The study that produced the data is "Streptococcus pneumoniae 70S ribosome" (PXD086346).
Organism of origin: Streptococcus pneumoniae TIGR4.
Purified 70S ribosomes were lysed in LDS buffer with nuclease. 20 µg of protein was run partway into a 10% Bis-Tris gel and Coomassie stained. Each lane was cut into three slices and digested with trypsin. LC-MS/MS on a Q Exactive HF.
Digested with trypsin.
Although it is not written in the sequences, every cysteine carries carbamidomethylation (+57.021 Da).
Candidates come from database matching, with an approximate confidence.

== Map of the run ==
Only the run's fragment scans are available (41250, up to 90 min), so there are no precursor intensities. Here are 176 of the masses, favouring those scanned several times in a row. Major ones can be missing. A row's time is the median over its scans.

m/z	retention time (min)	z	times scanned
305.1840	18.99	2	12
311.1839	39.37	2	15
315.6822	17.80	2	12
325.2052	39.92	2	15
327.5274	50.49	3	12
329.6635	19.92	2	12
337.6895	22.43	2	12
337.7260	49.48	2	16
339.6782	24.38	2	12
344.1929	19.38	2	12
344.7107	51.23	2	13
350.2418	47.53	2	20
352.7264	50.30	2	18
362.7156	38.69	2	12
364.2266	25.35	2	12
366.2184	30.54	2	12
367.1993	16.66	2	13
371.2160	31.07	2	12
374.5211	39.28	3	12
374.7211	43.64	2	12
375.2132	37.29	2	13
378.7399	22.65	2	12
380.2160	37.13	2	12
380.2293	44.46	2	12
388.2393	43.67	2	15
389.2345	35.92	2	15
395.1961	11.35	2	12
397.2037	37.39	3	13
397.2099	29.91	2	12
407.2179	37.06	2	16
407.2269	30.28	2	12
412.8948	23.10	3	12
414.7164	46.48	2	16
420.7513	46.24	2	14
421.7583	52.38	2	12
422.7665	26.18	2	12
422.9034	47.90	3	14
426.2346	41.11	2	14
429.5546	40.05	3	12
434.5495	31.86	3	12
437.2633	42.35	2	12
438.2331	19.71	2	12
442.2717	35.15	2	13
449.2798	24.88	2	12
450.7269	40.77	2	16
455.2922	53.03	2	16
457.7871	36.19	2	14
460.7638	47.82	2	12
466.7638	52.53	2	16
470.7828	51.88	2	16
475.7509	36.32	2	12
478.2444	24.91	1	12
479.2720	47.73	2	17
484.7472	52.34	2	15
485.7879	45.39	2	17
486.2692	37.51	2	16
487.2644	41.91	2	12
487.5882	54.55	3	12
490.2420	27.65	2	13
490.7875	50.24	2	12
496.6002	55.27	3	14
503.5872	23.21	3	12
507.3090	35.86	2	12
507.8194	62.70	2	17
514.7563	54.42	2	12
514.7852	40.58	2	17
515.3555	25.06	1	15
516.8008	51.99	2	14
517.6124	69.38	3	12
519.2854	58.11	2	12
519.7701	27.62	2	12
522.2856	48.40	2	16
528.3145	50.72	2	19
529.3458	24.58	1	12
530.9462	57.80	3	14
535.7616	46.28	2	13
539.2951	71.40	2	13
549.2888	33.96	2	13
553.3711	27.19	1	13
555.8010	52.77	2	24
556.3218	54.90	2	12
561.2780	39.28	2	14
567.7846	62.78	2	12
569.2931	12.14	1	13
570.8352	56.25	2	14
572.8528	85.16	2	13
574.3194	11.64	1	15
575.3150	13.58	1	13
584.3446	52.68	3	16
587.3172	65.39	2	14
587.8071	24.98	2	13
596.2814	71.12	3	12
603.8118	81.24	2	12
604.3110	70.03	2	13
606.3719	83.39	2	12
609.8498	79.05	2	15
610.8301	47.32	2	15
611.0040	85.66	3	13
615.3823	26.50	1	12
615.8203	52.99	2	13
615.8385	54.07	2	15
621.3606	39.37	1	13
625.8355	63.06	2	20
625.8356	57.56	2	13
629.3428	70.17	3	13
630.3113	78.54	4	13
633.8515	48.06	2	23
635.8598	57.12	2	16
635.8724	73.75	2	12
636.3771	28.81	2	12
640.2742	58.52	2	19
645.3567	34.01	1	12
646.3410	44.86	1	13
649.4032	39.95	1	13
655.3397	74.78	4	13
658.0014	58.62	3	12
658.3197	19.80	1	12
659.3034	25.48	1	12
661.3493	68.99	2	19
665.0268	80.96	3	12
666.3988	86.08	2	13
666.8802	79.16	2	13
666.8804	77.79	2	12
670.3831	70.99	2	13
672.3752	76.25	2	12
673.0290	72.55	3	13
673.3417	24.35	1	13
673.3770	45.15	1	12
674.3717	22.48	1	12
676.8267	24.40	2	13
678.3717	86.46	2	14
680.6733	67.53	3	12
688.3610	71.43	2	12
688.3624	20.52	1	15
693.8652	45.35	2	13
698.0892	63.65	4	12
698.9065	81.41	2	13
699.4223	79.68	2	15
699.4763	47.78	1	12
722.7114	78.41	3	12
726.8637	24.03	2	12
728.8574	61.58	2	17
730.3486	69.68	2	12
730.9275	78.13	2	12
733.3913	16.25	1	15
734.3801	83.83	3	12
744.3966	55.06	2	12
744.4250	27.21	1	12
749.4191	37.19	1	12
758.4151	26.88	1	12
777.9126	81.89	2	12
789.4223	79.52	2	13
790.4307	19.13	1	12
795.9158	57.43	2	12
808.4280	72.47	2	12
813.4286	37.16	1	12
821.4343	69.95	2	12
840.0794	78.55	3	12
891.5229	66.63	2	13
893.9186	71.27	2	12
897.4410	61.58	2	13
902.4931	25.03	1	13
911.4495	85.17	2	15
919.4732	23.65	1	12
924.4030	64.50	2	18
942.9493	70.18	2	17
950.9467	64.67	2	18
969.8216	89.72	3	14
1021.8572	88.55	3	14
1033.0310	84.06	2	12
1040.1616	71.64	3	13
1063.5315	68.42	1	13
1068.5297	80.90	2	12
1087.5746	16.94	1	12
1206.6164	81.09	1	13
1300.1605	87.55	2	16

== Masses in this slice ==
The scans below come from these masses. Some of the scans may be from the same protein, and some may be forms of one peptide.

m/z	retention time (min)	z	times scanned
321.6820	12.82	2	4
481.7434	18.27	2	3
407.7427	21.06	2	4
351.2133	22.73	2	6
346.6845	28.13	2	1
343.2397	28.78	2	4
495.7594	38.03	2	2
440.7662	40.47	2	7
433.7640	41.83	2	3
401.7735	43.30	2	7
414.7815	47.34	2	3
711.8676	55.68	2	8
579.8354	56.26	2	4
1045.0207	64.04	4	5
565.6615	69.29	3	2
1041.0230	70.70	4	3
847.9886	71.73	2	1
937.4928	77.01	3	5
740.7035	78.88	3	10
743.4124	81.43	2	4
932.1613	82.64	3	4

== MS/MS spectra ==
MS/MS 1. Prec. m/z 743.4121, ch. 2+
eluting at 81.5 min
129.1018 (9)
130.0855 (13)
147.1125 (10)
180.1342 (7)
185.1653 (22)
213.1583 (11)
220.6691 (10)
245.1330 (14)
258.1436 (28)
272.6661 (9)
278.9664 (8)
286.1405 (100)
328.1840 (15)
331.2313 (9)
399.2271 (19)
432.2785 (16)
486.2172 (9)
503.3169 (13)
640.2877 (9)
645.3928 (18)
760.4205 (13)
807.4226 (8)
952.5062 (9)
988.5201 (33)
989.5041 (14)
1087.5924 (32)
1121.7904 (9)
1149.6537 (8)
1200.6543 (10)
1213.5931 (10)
What it could be:
1) DGIIVDIDAAATAIK | 0.99
Fragment assignments:
ion	m/z
y1	147.1125
y3	331.2313
y4	432.2785
y5	503.3169
y7	645.3928
y8	760.4205
y10	988.5201
y11	1087.5924
b3	286.1405
b4	399.2271
y1-H2O	129.1018
y1-NH3	130.0855
a3	258.1436
internal-IV-CO	185.1653
internal-IV	213.1583
internal-IVD	328.1840

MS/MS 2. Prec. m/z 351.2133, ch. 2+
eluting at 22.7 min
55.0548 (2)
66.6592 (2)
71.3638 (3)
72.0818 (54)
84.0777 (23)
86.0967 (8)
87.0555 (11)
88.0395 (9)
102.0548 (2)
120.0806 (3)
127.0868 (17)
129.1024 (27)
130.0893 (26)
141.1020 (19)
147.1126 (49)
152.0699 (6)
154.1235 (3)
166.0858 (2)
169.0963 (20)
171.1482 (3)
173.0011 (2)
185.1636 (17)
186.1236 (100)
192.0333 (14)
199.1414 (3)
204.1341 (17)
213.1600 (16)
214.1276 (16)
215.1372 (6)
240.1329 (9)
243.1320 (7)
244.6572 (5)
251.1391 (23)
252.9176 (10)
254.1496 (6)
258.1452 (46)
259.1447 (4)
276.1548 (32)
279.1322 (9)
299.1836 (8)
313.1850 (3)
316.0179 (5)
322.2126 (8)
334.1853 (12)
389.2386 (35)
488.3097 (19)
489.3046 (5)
What it could be: no reliable match

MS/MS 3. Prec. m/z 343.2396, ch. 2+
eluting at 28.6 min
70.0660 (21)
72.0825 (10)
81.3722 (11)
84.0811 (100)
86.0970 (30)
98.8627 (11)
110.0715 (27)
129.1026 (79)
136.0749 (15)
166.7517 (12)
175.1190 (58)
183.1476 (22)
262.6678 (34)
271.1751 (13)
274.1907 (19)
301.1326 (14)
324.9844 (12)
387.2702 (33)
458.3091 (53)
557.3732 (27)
What it could be: none found

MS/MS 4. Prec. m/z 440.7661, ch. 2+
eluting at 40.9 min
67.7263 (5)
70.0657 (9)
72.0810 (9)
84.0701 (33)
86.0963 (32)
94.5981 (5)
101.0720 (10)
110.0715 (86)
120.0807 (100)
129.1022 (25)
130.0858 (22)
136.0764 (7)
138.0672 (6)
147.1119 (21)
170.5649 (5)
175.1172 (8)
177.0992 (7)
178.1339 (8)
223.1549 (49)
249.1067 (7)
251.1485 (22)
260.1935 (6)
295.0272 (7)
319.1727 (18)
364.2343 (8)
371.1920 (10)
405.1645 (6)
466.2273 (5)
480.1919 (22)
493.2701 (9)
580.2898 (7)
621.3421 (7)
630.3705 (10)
What it could be:
1) HILEQIK | 0.99
Fragment assignments:
ion	m/z
y1	147.1119
y2	260.1935
y5	630.3705
b2	251.1485
b3	364.2343
b4	493.2701
b5	621.3421
y1-H2O	129.1022
y1-NH3	130.0858
a2	223.1549
internal-LEQ	371.1920
L/I immonium	86.0963
H immonium	110.0715

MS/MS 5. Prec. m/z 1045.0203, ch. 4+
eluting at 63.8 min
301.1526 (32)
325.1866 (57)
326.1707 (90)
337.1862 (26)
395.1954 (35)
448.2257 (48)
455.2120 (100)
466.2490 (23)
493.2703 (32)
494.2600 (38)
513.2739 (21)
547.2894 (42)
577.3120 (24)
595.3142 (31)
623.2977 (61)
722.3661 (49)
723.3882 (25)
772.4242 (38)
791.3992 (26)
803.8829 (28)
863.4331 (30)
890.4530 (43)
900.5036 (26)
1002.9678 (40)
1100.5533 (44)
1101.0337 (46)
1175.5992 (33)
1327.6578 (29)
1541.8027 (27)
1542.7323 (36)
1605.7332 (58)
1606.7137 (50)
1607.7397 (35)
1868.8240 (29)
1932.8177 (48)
What it could be:
1) TAQFVQSTPVQPAPAPEVEPVAPTEPM[+15.9949]ADFQQASQNKPK | 0.60
Fragment assignments:
ion	m/z
y7	772.4242
y8	900.5036
y10	1175.5992
y20++	1100.5533
y24++	1327.6578
b3	301.1526
b4	448.2257
b5	547.2894
b8	863.4331
internal-PAPE	395.1954
internal-PVAPTE	595.3142

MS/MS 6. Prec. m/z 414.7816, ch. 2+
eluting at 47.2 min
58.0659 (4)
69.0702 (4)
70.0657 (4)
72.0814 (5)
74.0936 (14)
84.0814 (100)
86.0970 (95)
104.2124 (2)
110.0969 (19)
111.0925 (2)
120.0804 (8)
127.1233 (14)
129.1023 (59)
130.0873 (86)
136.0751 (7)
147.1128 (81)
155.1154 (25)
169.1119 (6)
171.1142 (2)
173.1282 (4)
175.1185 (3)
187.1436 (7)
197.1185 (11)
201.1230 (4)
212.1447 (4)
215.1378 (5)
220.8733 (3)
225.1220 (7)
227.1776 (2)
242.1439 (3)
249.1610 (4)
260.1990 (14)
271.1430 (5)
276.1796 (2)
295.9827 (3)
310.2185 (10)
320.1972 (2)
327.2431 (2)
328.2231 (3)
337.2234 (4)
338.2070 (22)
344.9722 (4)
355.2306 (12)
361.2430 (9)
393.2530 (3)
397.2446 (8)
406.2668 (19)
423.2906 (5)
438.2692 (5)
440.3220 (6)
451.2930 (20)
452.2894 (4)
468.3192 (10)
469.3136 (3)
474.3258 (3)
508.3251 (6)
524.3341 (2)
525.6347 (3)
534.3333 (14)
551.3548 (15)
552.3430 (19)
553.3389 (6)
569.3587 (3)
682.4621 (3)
What it could be:
1) [+26.0157]-KSLITIK | 0.90
Fragment assignments:
ion	m/z
y1	147.1128
y2	260.1990
y3	361.2430
y4	474.3258
b1	155.1154
b3	355.2306
b4	468.3192
b5	569.3587
b6	682.4621
y1-H2O	129.1023
y1-NH3	130.0873
b2-NH3	225.1220
b3-H2O	337.2234
b3-NH3	338.2070
b4-NH3	451.2930
b5-H2O	551.3548
b5-NH3	552.3430
b5-H2O++	276.1796
a1	127.1233
a3	327.2431
a4	440.3220
p-NH3++	406.2668
internal-SL-CO	173.1282
internal-IT-CO	187.1436
internal-SL	201.1230
internal-IT	215.1378
internal-LIT	328.2231
K-NH3 immonium	84.0814
L/I immonium	86.0970

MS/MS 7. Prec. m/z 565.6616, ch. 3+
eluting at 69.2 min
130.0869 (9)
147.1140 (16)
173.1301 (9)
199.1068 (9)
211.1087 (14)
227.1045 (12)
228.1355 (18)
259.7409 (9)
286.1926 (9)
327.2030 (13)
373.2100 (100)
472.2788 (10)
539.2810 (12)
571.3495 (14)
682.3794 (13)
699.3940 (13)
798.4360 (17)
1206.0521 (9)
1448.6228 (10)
What it could be:
1) VTIQNLEVVQVVPEK | 0.90
Fragment assignments:
ion	m/z
y1	147.1140
y3	373.2100
y4	472.2788
y5	571.3495
y6	699.3940
b7	798.4360
y1-NH3	130.0869
y6-NH3	682.3794
b5-NH3	539.2810
a2	173.1301
internal-PE-CO	199.1068
internal-PE	227.1045
internal-NL	228.1355
internal-VVQ	327.2030

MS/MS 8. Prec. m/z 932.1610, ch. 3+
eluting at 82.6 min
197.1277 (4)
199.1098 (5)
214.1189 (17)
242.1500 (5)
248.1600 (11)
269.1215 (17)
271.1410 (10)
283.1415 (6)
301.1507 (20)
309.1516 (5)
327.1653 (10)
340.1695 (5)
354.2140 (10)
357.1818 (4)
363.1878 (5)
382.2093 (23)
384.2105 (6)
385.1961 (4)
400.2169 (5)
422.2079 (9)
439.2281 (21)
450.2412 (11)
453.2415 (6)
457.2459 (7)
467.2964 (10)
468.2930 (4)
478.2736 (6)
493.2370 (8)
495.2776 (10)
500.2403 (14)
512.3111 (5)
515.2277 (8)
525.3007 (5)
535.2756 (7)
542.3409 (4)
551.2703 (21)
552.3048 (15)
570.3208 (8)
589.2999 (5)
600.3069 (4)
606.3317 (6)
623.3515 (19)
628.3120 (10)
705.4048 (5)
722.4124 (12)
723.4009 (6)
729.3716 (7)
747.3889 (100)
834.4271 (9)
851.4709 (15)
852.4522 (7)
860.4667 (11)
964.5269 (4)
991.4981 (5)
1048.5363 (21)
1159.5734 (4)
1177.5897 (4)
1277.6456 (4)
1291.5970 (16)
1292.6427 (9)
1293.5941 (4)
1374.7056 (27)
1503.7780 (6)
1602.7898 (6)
What it could be:
1) SVNVGLPGNLLQVEPTQGMIPVTSDTK | 0.99
Fragment assignments:
ion	m/z
y2	248.1600
y3	363.1878
y5	551.2703
y7	747.3889
y8	860.4667
y9	991.4981
y10	1048.5363
y12	1277.6456
y13	1374.7056
y15	1602.7898
b3	301.1507
b4	400.2169
b5	457.2459
b6	570.3208
y7-H2O	729.3716
y11-NH3	1159.5734
b3-H2O	283.1415
b4-H2O	382.2093
b5-H2O	439.2281
b6-H2O	552.3048
internal-PV	197.1277
internal-PT	199.1098
internal-VN	214.1189
internal-LQ	242.1500
internal-NVG	271.1410
internal-PTQ	327.1653
internal-PTQGM	515.2277
internal-PGNLLQ	623.3515
internal-PTQGMI	628.3120

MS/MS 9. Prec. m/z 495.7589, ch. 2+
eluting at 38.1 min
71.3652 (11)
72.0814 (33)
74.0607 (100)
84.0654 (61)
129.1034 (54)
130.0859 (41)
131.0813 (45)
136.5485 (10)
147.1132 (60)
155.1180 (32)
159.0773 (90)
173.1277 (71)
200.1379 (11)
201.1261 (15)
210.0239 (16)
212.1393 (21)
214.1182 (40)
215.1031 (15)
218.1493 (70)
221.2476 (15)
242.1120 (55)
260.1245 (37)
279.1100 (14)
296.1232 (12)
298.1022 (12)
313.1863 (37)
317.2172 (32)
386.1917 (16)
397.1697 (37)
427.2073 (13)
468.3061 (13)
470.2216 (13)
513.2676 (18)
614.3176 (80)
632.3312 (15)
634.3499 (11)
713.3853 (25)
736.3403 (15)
What it could be: unidentified

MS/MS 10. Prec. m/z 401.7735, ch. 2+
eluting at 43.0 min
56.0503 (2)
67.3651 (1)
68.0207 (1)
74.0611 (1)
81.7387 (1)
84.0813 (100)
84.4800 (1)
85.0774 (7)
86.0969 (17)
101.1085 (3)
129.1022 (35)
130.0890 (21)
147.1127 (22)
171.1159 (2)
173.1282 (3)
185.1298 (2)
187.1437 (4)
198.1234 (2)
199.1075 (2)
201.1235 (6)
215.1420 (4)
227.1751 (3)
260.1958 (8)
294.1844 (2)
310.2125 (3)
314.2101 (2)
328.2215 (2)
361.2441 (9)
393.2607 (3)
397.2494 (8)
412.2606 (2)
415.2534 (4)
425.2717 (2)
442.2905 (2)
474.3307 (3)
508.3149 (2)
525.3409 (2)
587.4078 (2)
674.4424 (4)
Against scan 6, this peptide measures about 26.02 Da lighter. The peaks in common include scan 6's y1, y2, y3 and y4.
What it could be:
1) KSLITIK | 0.99
Fragment assignments:
ion	m/z
y1	147.1127
y2	260.1958
y3	361.2441
y4	474.3307
y5	587.4078
y6	674.4424
y1-H2O	129.1022
b2-H2O	198.1234
b2-NH3	199.1075
b4-NH3	425.2717
b5-H2O	525.3409
a1	101.1085
p-NH3++	393.2607
internal-LIT-H2O	310.2125
internal-LIT	328.2215
internal-SLIT	415.2534
T immonium	74.0611
K-NH3 immonium	84.0813
L/I immonium	86.0969

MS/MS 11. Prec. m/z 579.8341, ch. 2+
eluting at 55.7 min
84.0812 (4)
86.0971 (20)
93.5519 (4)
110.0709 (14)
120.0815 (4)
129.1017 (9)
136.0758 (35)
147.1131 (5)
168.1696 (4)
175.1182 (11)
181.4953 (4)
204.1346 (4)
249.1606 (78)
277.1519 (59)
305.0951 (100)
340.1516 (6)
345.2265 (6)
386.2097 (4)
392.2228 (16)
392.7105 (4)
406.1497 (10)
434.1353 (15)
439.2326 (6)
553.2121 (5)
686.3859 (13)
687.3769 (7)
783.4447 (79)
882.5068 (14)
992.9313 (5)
What it could be:
1) LYVPNQVGIR | 0.99
Fragment assignments:
ion	m/z
y1	175.1182
y3	345.2265
y6	686.3859
y7	783.4447
y7++	392.2228
y8	882.5068
b2	277.1519
a2	249.1606
L/I immonium	86.0971
Y immonium	136.0758

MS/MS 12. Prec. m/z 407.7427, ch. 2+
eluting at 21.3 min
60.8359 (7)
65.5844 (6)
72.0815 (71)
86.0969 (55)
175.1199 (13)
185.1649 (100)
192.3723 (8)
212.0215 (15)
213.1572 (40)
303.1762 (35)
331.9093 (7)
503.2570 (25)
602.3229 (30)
What it could be:
1) VLVAEQR | 0.98
Fragment assignments:
ion	m/z
y1	175.1199
y2	303.1762
y4	503.2570
y5	602.3229
b2	213.1572
a2	185.1649
V immonium	72.0815
L/I immonium	86.0969

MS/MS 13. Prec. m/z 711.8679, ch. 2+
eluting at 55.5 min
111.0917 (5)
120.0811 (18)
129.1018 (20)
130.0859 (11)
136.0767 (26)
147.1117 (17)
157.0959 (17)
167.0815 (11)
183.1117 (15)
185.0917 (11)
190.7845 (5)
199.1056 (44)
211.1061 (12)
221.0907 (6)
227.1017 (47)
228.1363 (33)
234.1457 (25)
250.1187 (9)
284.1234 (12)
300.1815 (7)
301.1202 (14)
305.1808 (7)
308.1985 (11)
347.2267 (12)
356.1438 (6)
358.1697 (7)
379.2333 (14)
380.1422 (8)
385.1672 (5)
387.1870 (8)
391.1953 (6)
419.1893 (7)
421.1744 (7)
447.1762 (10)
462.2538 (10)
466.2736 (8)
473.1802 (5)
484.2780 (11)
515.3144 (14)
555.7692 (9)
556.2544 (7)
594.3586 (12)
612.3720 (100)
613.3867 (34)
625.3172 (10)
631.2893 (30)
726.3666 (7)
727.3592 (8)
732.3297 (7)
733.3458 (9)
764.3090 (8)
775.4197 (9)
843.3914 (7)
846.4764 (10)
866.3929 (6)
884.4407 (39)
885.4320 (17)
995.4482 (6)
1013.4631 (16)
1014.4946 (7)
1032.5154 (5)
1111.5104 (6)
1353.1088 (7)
What it could be:
1) LNYGEAYPPLASK | 0.99
Fragment assignments:
ion	m/z
y1	147.1117
y2	234.1457
y3	305.1808
y5	515.3144
y6	612.3720
y7	775.4197
y8	846.4764
b2	228.1363
b3	391.1953
y1-H2O	129.1018
y1-NH3	130.0859
y6-H2O	594.3586
b2-NH3	211.1061
internal-PPL	308.1985
internal-PPLA	379.2333
Y immonium	136.0767

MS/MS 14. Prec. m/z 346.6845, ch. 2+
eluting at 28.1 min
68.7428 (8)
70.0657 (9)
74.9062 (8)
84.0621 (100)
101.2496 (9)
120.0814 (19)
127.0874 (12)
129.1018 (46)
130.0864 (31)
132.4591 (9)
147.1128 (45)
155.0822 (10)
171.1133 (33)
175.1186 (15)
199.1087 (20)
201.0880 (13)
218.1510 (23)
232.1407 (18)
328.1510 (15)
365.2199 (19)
What it could be: not identified

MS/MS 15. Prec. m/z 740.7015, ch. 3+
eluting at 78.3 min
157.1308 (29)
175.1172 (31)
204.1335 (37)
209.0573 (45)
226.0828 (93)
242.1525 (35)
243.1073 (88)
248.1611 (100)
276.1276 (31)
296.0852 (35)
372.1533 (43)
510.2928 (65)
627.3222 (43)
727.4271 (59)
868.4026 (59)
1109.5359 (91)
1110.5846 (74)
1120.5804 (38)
What it could be:
1) NQELQFTHILQEGGDYVTK | 0.90
Fragment assignments:
ion	m/z
y2	248.1611
y4	510.2928
y8	868.4026
y10	1109.5359
b2	243.1073
b3	372.1533
b2-NH3	226.0828

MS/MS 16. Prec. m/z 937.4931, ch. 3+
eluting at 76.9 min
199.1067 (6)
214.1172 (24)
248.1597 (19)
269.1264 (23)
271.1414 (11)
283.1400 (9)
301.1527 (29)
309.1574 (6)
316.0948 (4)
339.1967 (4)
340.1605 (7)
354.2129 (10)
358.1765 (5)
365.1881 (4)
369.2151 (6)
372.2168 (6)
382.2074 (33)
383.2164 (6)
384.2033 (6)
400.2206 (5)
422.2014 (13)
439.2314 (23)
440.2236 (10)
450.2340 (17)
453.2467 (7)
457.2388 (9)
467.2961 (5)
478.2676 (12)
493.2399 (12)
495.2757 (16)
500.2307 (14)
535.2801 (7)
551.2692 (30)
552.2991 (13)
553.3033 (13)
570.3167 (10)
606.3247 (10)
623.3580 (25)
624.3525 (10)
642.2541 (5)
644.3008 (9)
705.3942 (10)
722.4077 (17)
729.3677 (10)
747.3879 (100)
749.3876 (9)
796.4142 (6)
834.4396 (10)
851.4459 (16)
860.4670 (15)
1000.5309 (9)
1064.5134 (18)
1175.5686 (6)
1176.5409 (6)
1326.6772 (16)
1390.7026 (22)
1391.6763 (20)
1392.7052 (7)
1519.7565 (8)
Against scan 8, this peptide measures about 16.00 Da heavier. Shared peaks include scan 8's b3, b4, b5, b6, y2, y5, y7 and y8. Shifted by that mass: that scan's y10 to 1064.5134, y13 to 1390.7026.
What it could be:
1) SVNVGLPGNLLQVEPTQGM[+15.9949]IPVTSDTK | 0.90
Fragment assignments:
ion	m/z
y2	248.1597
y5	551.2692
y7	747.3879
y8	860.4670
y10	1064.5134
y13	1390.7026
y14	1519.7565
b3	301.1527
b4	400.2206
b5	457.2388
b6	570.3167
y7-H2O	729.3677
y7-H2O++	365.1881
y10-CH4SO	1000.5309
y11-NH3	1175.5686
b3-H2O	283.1400
b4-H2O	382.2074
b5-H2O	439.2314
b6-NH3	553.3033
internal-PT	199.1067
internal-VN	214.1172
internal-PGN	269.1264
internal-NVG	271.1414
internal-M[+15.9949]IP	358.1765

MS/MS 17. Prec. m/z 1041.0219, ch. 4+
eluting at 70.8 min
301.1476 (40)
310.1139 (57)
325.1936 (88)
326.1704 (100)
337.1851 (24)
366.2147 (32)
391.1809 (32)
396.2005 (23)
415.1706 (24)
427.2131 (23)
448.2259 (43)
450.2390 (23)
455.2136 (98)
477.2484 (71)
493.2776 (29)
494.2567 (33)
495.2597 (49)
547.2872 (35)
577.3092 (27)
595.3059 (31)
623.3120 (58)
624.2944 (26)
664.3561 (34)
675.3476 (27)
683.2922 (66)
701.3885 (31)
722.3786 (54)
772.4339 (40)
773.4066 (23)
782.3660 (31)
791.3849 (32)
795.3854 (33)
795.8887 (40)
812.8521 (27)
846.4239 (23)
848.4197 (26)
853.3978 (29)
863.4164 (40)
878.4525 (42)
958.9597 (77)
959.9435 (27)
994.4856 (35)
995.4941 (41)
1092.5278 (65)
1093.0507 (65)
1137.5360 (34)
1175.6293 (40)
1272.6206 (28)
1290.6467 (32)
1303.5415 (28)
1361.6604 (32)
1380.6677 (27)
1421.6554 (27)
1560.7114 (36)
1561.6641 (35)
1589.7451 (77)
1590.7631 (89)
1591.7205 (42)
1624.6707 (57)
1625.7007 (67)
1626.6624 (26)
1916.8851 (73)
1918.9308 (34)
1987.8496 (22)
What it could be:
1) TAQFVQSTPVQPAPAPEVEPVAPTEPMADFQQASQNKPK | 0.90
Fragment assignments:
ion	m/z
y6	701.3885
y7	772.4339
y10	1175.6293
y11	1290.6467
y12	1361.6604
y14	1589.7451
y14++	795.3854
y17	1916.8851
y17++	958.9597
y18++	994.4856
y20++	1092.5278
b3	301.1476
b4	448.2259
b5	547.2872
b6	675.3476
b8	863.4164
y11-H2O	1272.6206
internal-PEV	326.1704
internal-PAPA	337.1851
internal-PEVE	455.2136
internal-PVQPA	493.2776
internal-PAPEV	494.2567
internal-PVAPTE	595.3059
y14++ 13C	795.8887

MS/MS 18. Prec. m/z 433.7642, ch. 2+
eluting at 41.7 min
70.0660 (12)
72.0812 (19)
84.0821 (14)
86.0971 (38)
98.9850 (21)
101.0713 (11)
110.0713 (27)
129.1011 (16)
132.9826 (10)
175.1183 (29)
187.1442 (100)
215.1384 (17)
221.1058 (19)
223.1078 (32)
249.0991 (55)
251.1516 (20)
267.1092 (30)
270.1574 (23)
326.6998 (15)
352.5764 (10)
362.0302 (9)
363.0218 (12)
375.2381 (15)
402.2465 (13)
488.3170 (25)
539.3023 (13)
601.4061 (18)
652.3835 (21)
What it could be:
1) TILHNLR | 0.95
Fragment assignments:
ion	m/z
y1	175.1183
y3	402.2465
y4	539.3023
y4++	270.1574
y5	652.3835
y5++	326.6998
b2	215.1384
a2	187.1442
internal-LH	251.1516
L/I immonium	86.0971
H immonium	110.0713

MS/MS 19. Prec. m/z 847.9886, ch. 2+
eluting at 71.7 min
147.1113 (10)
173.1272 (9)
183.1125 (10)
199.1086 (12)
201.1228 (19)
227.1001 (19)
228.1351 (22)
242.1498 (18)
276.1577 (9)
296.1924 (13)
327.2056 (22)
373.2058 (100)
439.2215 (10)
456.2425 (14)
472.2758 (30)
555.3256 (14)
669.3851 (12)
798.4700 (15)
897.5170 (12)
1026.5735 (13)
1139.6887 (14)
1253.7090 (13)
Same neutral mass as scan 7, in a different charge state, but 3 min later. Shared peaks include that scan's y1, y3 and y4.
What it could be:
1) VTIQNLEVVQVVPEK | 0.99
Fragment assignments:
ion	m/z
y1	147.1113
y2	276.1577
y3	373.2058
y4	472.2758
y7	798.4700
y9	1026.5735
y10	1139.6887
y11	1253.7090
b2	201.1228
b6	669.3851
b8	897.5170
b2-H2O	183.1125
b3-H2O	296.1924
a2	173.1272
internal-PE-CO	199.1086
internal-PE	227.1001
internal-NL	228.1351
internal-IQ	242.1498
internal-NLEV	456.2425

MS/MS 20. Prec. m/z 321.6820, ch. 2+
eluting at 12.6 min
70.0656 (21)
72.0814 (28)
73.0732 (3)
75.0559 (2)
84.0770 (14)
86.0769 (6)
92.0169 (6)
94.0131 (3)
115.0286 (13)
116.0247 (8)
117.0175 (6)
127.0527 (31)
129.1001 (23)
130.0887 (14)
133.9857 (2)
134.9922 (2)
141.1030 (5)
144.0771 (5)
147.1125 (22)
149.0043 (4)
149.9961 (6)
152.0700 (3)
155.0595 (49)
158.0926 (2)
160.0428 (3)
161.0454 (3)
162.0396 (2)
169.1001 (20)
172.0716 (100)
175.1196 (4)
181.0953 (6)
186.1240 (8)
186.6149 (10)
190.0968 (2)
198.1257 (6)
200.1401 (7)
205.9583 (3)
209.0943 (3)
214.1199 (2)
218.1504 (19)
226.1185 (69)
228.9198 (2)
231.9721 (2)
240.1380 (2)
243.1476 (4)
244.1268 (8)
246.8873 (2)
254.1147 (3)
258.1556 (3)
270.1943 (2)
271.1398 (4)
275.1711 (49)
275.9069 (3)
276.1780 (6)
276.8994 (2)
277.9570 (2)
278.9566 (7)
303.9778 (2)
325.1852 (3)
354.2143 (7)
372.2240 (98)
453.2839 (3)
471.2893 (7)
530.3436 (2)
What it could be:
1) GNVPGAK | 0.75
Fragment assignments:
ion	m/z
y1	147.1125
y2	218.1504
y3	275.1711
y4	372.2240
y4++	186.6149
y5	471.2893
b2	172.0716
b3	271.1398
y2-H2O	200.1401
y4-H2O	354.2143
b3-NH3	254.1147
a2	144.0771
a3	243.1476
internal-NV-CO	186.1240
internal-NV	214.1199
internal-PGA	226.1185
internal-VPGA	325.1852
P immonium	70.0656
V immonium	72.0814

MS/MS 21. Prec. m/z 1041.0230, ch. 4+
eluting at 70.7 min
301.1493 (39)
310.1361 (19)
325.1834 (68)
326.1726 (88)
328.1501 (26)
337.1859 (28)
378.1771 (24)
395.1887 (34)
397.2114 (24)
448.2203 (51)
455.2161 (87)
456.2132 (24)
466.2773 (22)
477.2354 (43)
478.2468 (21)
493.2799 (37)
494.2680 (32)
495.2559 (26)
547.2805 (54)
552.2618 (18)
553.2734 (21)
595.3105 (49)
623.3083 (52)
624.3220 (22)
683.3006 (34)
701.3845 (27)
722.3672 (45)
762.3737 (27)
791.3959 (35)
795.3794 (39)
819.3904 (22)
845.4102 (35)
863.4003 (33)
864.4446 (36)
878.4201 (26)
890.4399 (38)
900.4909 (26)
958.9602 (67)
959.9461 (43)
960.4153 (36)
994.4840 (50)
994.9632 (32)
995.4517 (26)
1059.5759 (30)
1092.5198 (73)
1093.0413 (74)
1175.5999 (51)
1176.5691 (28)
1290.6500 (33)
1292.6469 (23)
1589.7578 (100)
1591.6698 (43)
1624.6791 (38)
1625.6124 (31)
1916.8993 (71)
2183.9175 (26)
The same precursor as scan 17 and at about the same time. Shared peaks include that scan's y6, y11, y14, y14++, y17, y17++, y18++ and y20++.
What it could be:
1) TAQFVQSTPVQPAPAPEVEPVAPTEPMADFQQASQNKPK | 0.90
Fragment assignments:
ion	m/z
y6	701.3845
y8	900.4909
y10	1175.5999
y11	1290.6500
y14	1589.7578
y14++	795.3794
y17	1916.8993
y17++	958.9602
y18++	994.4840
y20++	1092.5198
b3	301.1493
b4	448.2203
b5	547.2805
b7	762.3737
b8-H2O	845.4102
internal-PTE-H2O	310.1361
internal-PVQ	325.1834
internal-PTE	328.1501
internal-PAPA	337.1859
internal-PAPE	395.1887
internal-PEVEP	552.2618

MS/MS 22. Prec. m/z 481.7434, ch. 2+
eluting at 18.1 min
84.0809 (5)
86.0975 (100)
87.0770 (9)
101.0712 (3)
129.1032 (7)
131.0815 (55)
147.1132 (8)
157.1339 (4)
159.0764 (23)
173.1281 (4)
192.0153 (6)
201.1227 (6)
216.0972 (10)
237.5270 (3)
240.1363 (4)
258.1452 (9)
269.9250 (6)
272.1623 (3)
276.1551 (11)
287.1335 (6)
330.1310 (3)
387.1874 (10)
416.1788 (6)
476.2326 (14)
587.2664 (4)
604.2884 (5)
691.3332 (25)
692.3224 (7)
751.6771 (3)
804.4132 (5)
What it could be:
1) SAISQAEEK | 0.99
Fragment assignments:
ion	m/z
y1	147.1132
y2	276.1551
y4	476.2326
y5	604.2884
y6	691.3332
y7	804.4132
b2	159.0764
b3	272.1623
y1-H2O	129.1032
y2-H2O	258.1452
y3-H2O	387.1874
y5-NH3	587.2664
a2	131.0815
internal-IS-CO	173.1281
internal-IS	201.1227
internal-SQ	216.0972
internal-SQA	287.1335
internal-AEE	330.1310
internal-SQAE	416.1788
K-NH3 immonium	84.0809
L/I immonium	86.0975
Q immonium	101.0712

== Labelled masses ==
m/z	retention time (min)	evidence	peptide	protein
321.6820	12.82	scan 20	GNVPGAK (uncertain)	rplC, if the peptide is right
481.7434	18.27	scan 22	SAISQAEEK	ftsA
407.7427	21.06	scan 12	VLVAEQR	ftsA
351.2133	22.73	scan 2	unknown	-
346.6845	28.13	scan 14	unknown	-
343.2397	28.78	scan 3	unknown	-
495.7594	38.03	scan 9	unknown	-
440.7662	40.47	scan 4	HILEQIK	ftsA
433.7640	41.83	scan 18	TILHNLR	ftsA
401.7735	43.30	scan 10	KSLITIK	rplC
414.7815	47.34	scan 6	[+26.0157]-KSLITIK	rplC
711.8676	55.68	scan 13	LNYGEAYPPLASK	ftsA
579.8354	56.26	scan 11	LYVPNQVGIR	ftsA
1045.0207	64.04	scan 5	TAQFVQSTPVQPAPAPEVEPVAPTEPM[+15.9949]ADFQQASQNKPK (uncertain)	ftsA, if the peptide is right
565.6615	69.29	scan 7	VTIQNLEVVQVVPEK	rplC
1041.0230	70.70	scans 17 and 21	TAQFVQSTPVQPAPAPEVEPVAPTEPMADFQQASQNKPK	ftsA
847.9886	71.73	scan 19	VTIQNLEVVQVVPEK	rplC
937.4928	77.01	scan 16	SVNVGLPGNLLQVEPTQGM[+15.9949]IPVTSDTK	ftsA
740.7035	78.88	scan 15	NQELQFTHILQEGGDYVTK	ftsA
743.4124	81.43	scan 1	DGIIVDIDAAATAIK	ftsA
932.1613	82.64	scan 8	SVNVGLPGNLLQVEPTQGMIPVTSDTK	ftsA

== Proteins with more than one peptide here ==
- Scans 1, 4, 8, 11, 12, 13, 15, 16, 17, 18, 21 and 22: 10 peptides of Cell division protein FtsA (ftsA, A0A0H2UR24). These scans cover residues 19-25, 44-67, 74-100, 164-170, 221-239, 257-269, 300-306, 347-356 and 404-442 of its 457 residues. Scan 5 may belong here too.
- Scans 6, 7, 10 and 19: 2 peptides of Large ribosomal subunit protein uL3 (rplC, Q97SV5). These scans cover residues 167-181 and 195-201 of its 208 residues. Scan 20 may belong here too.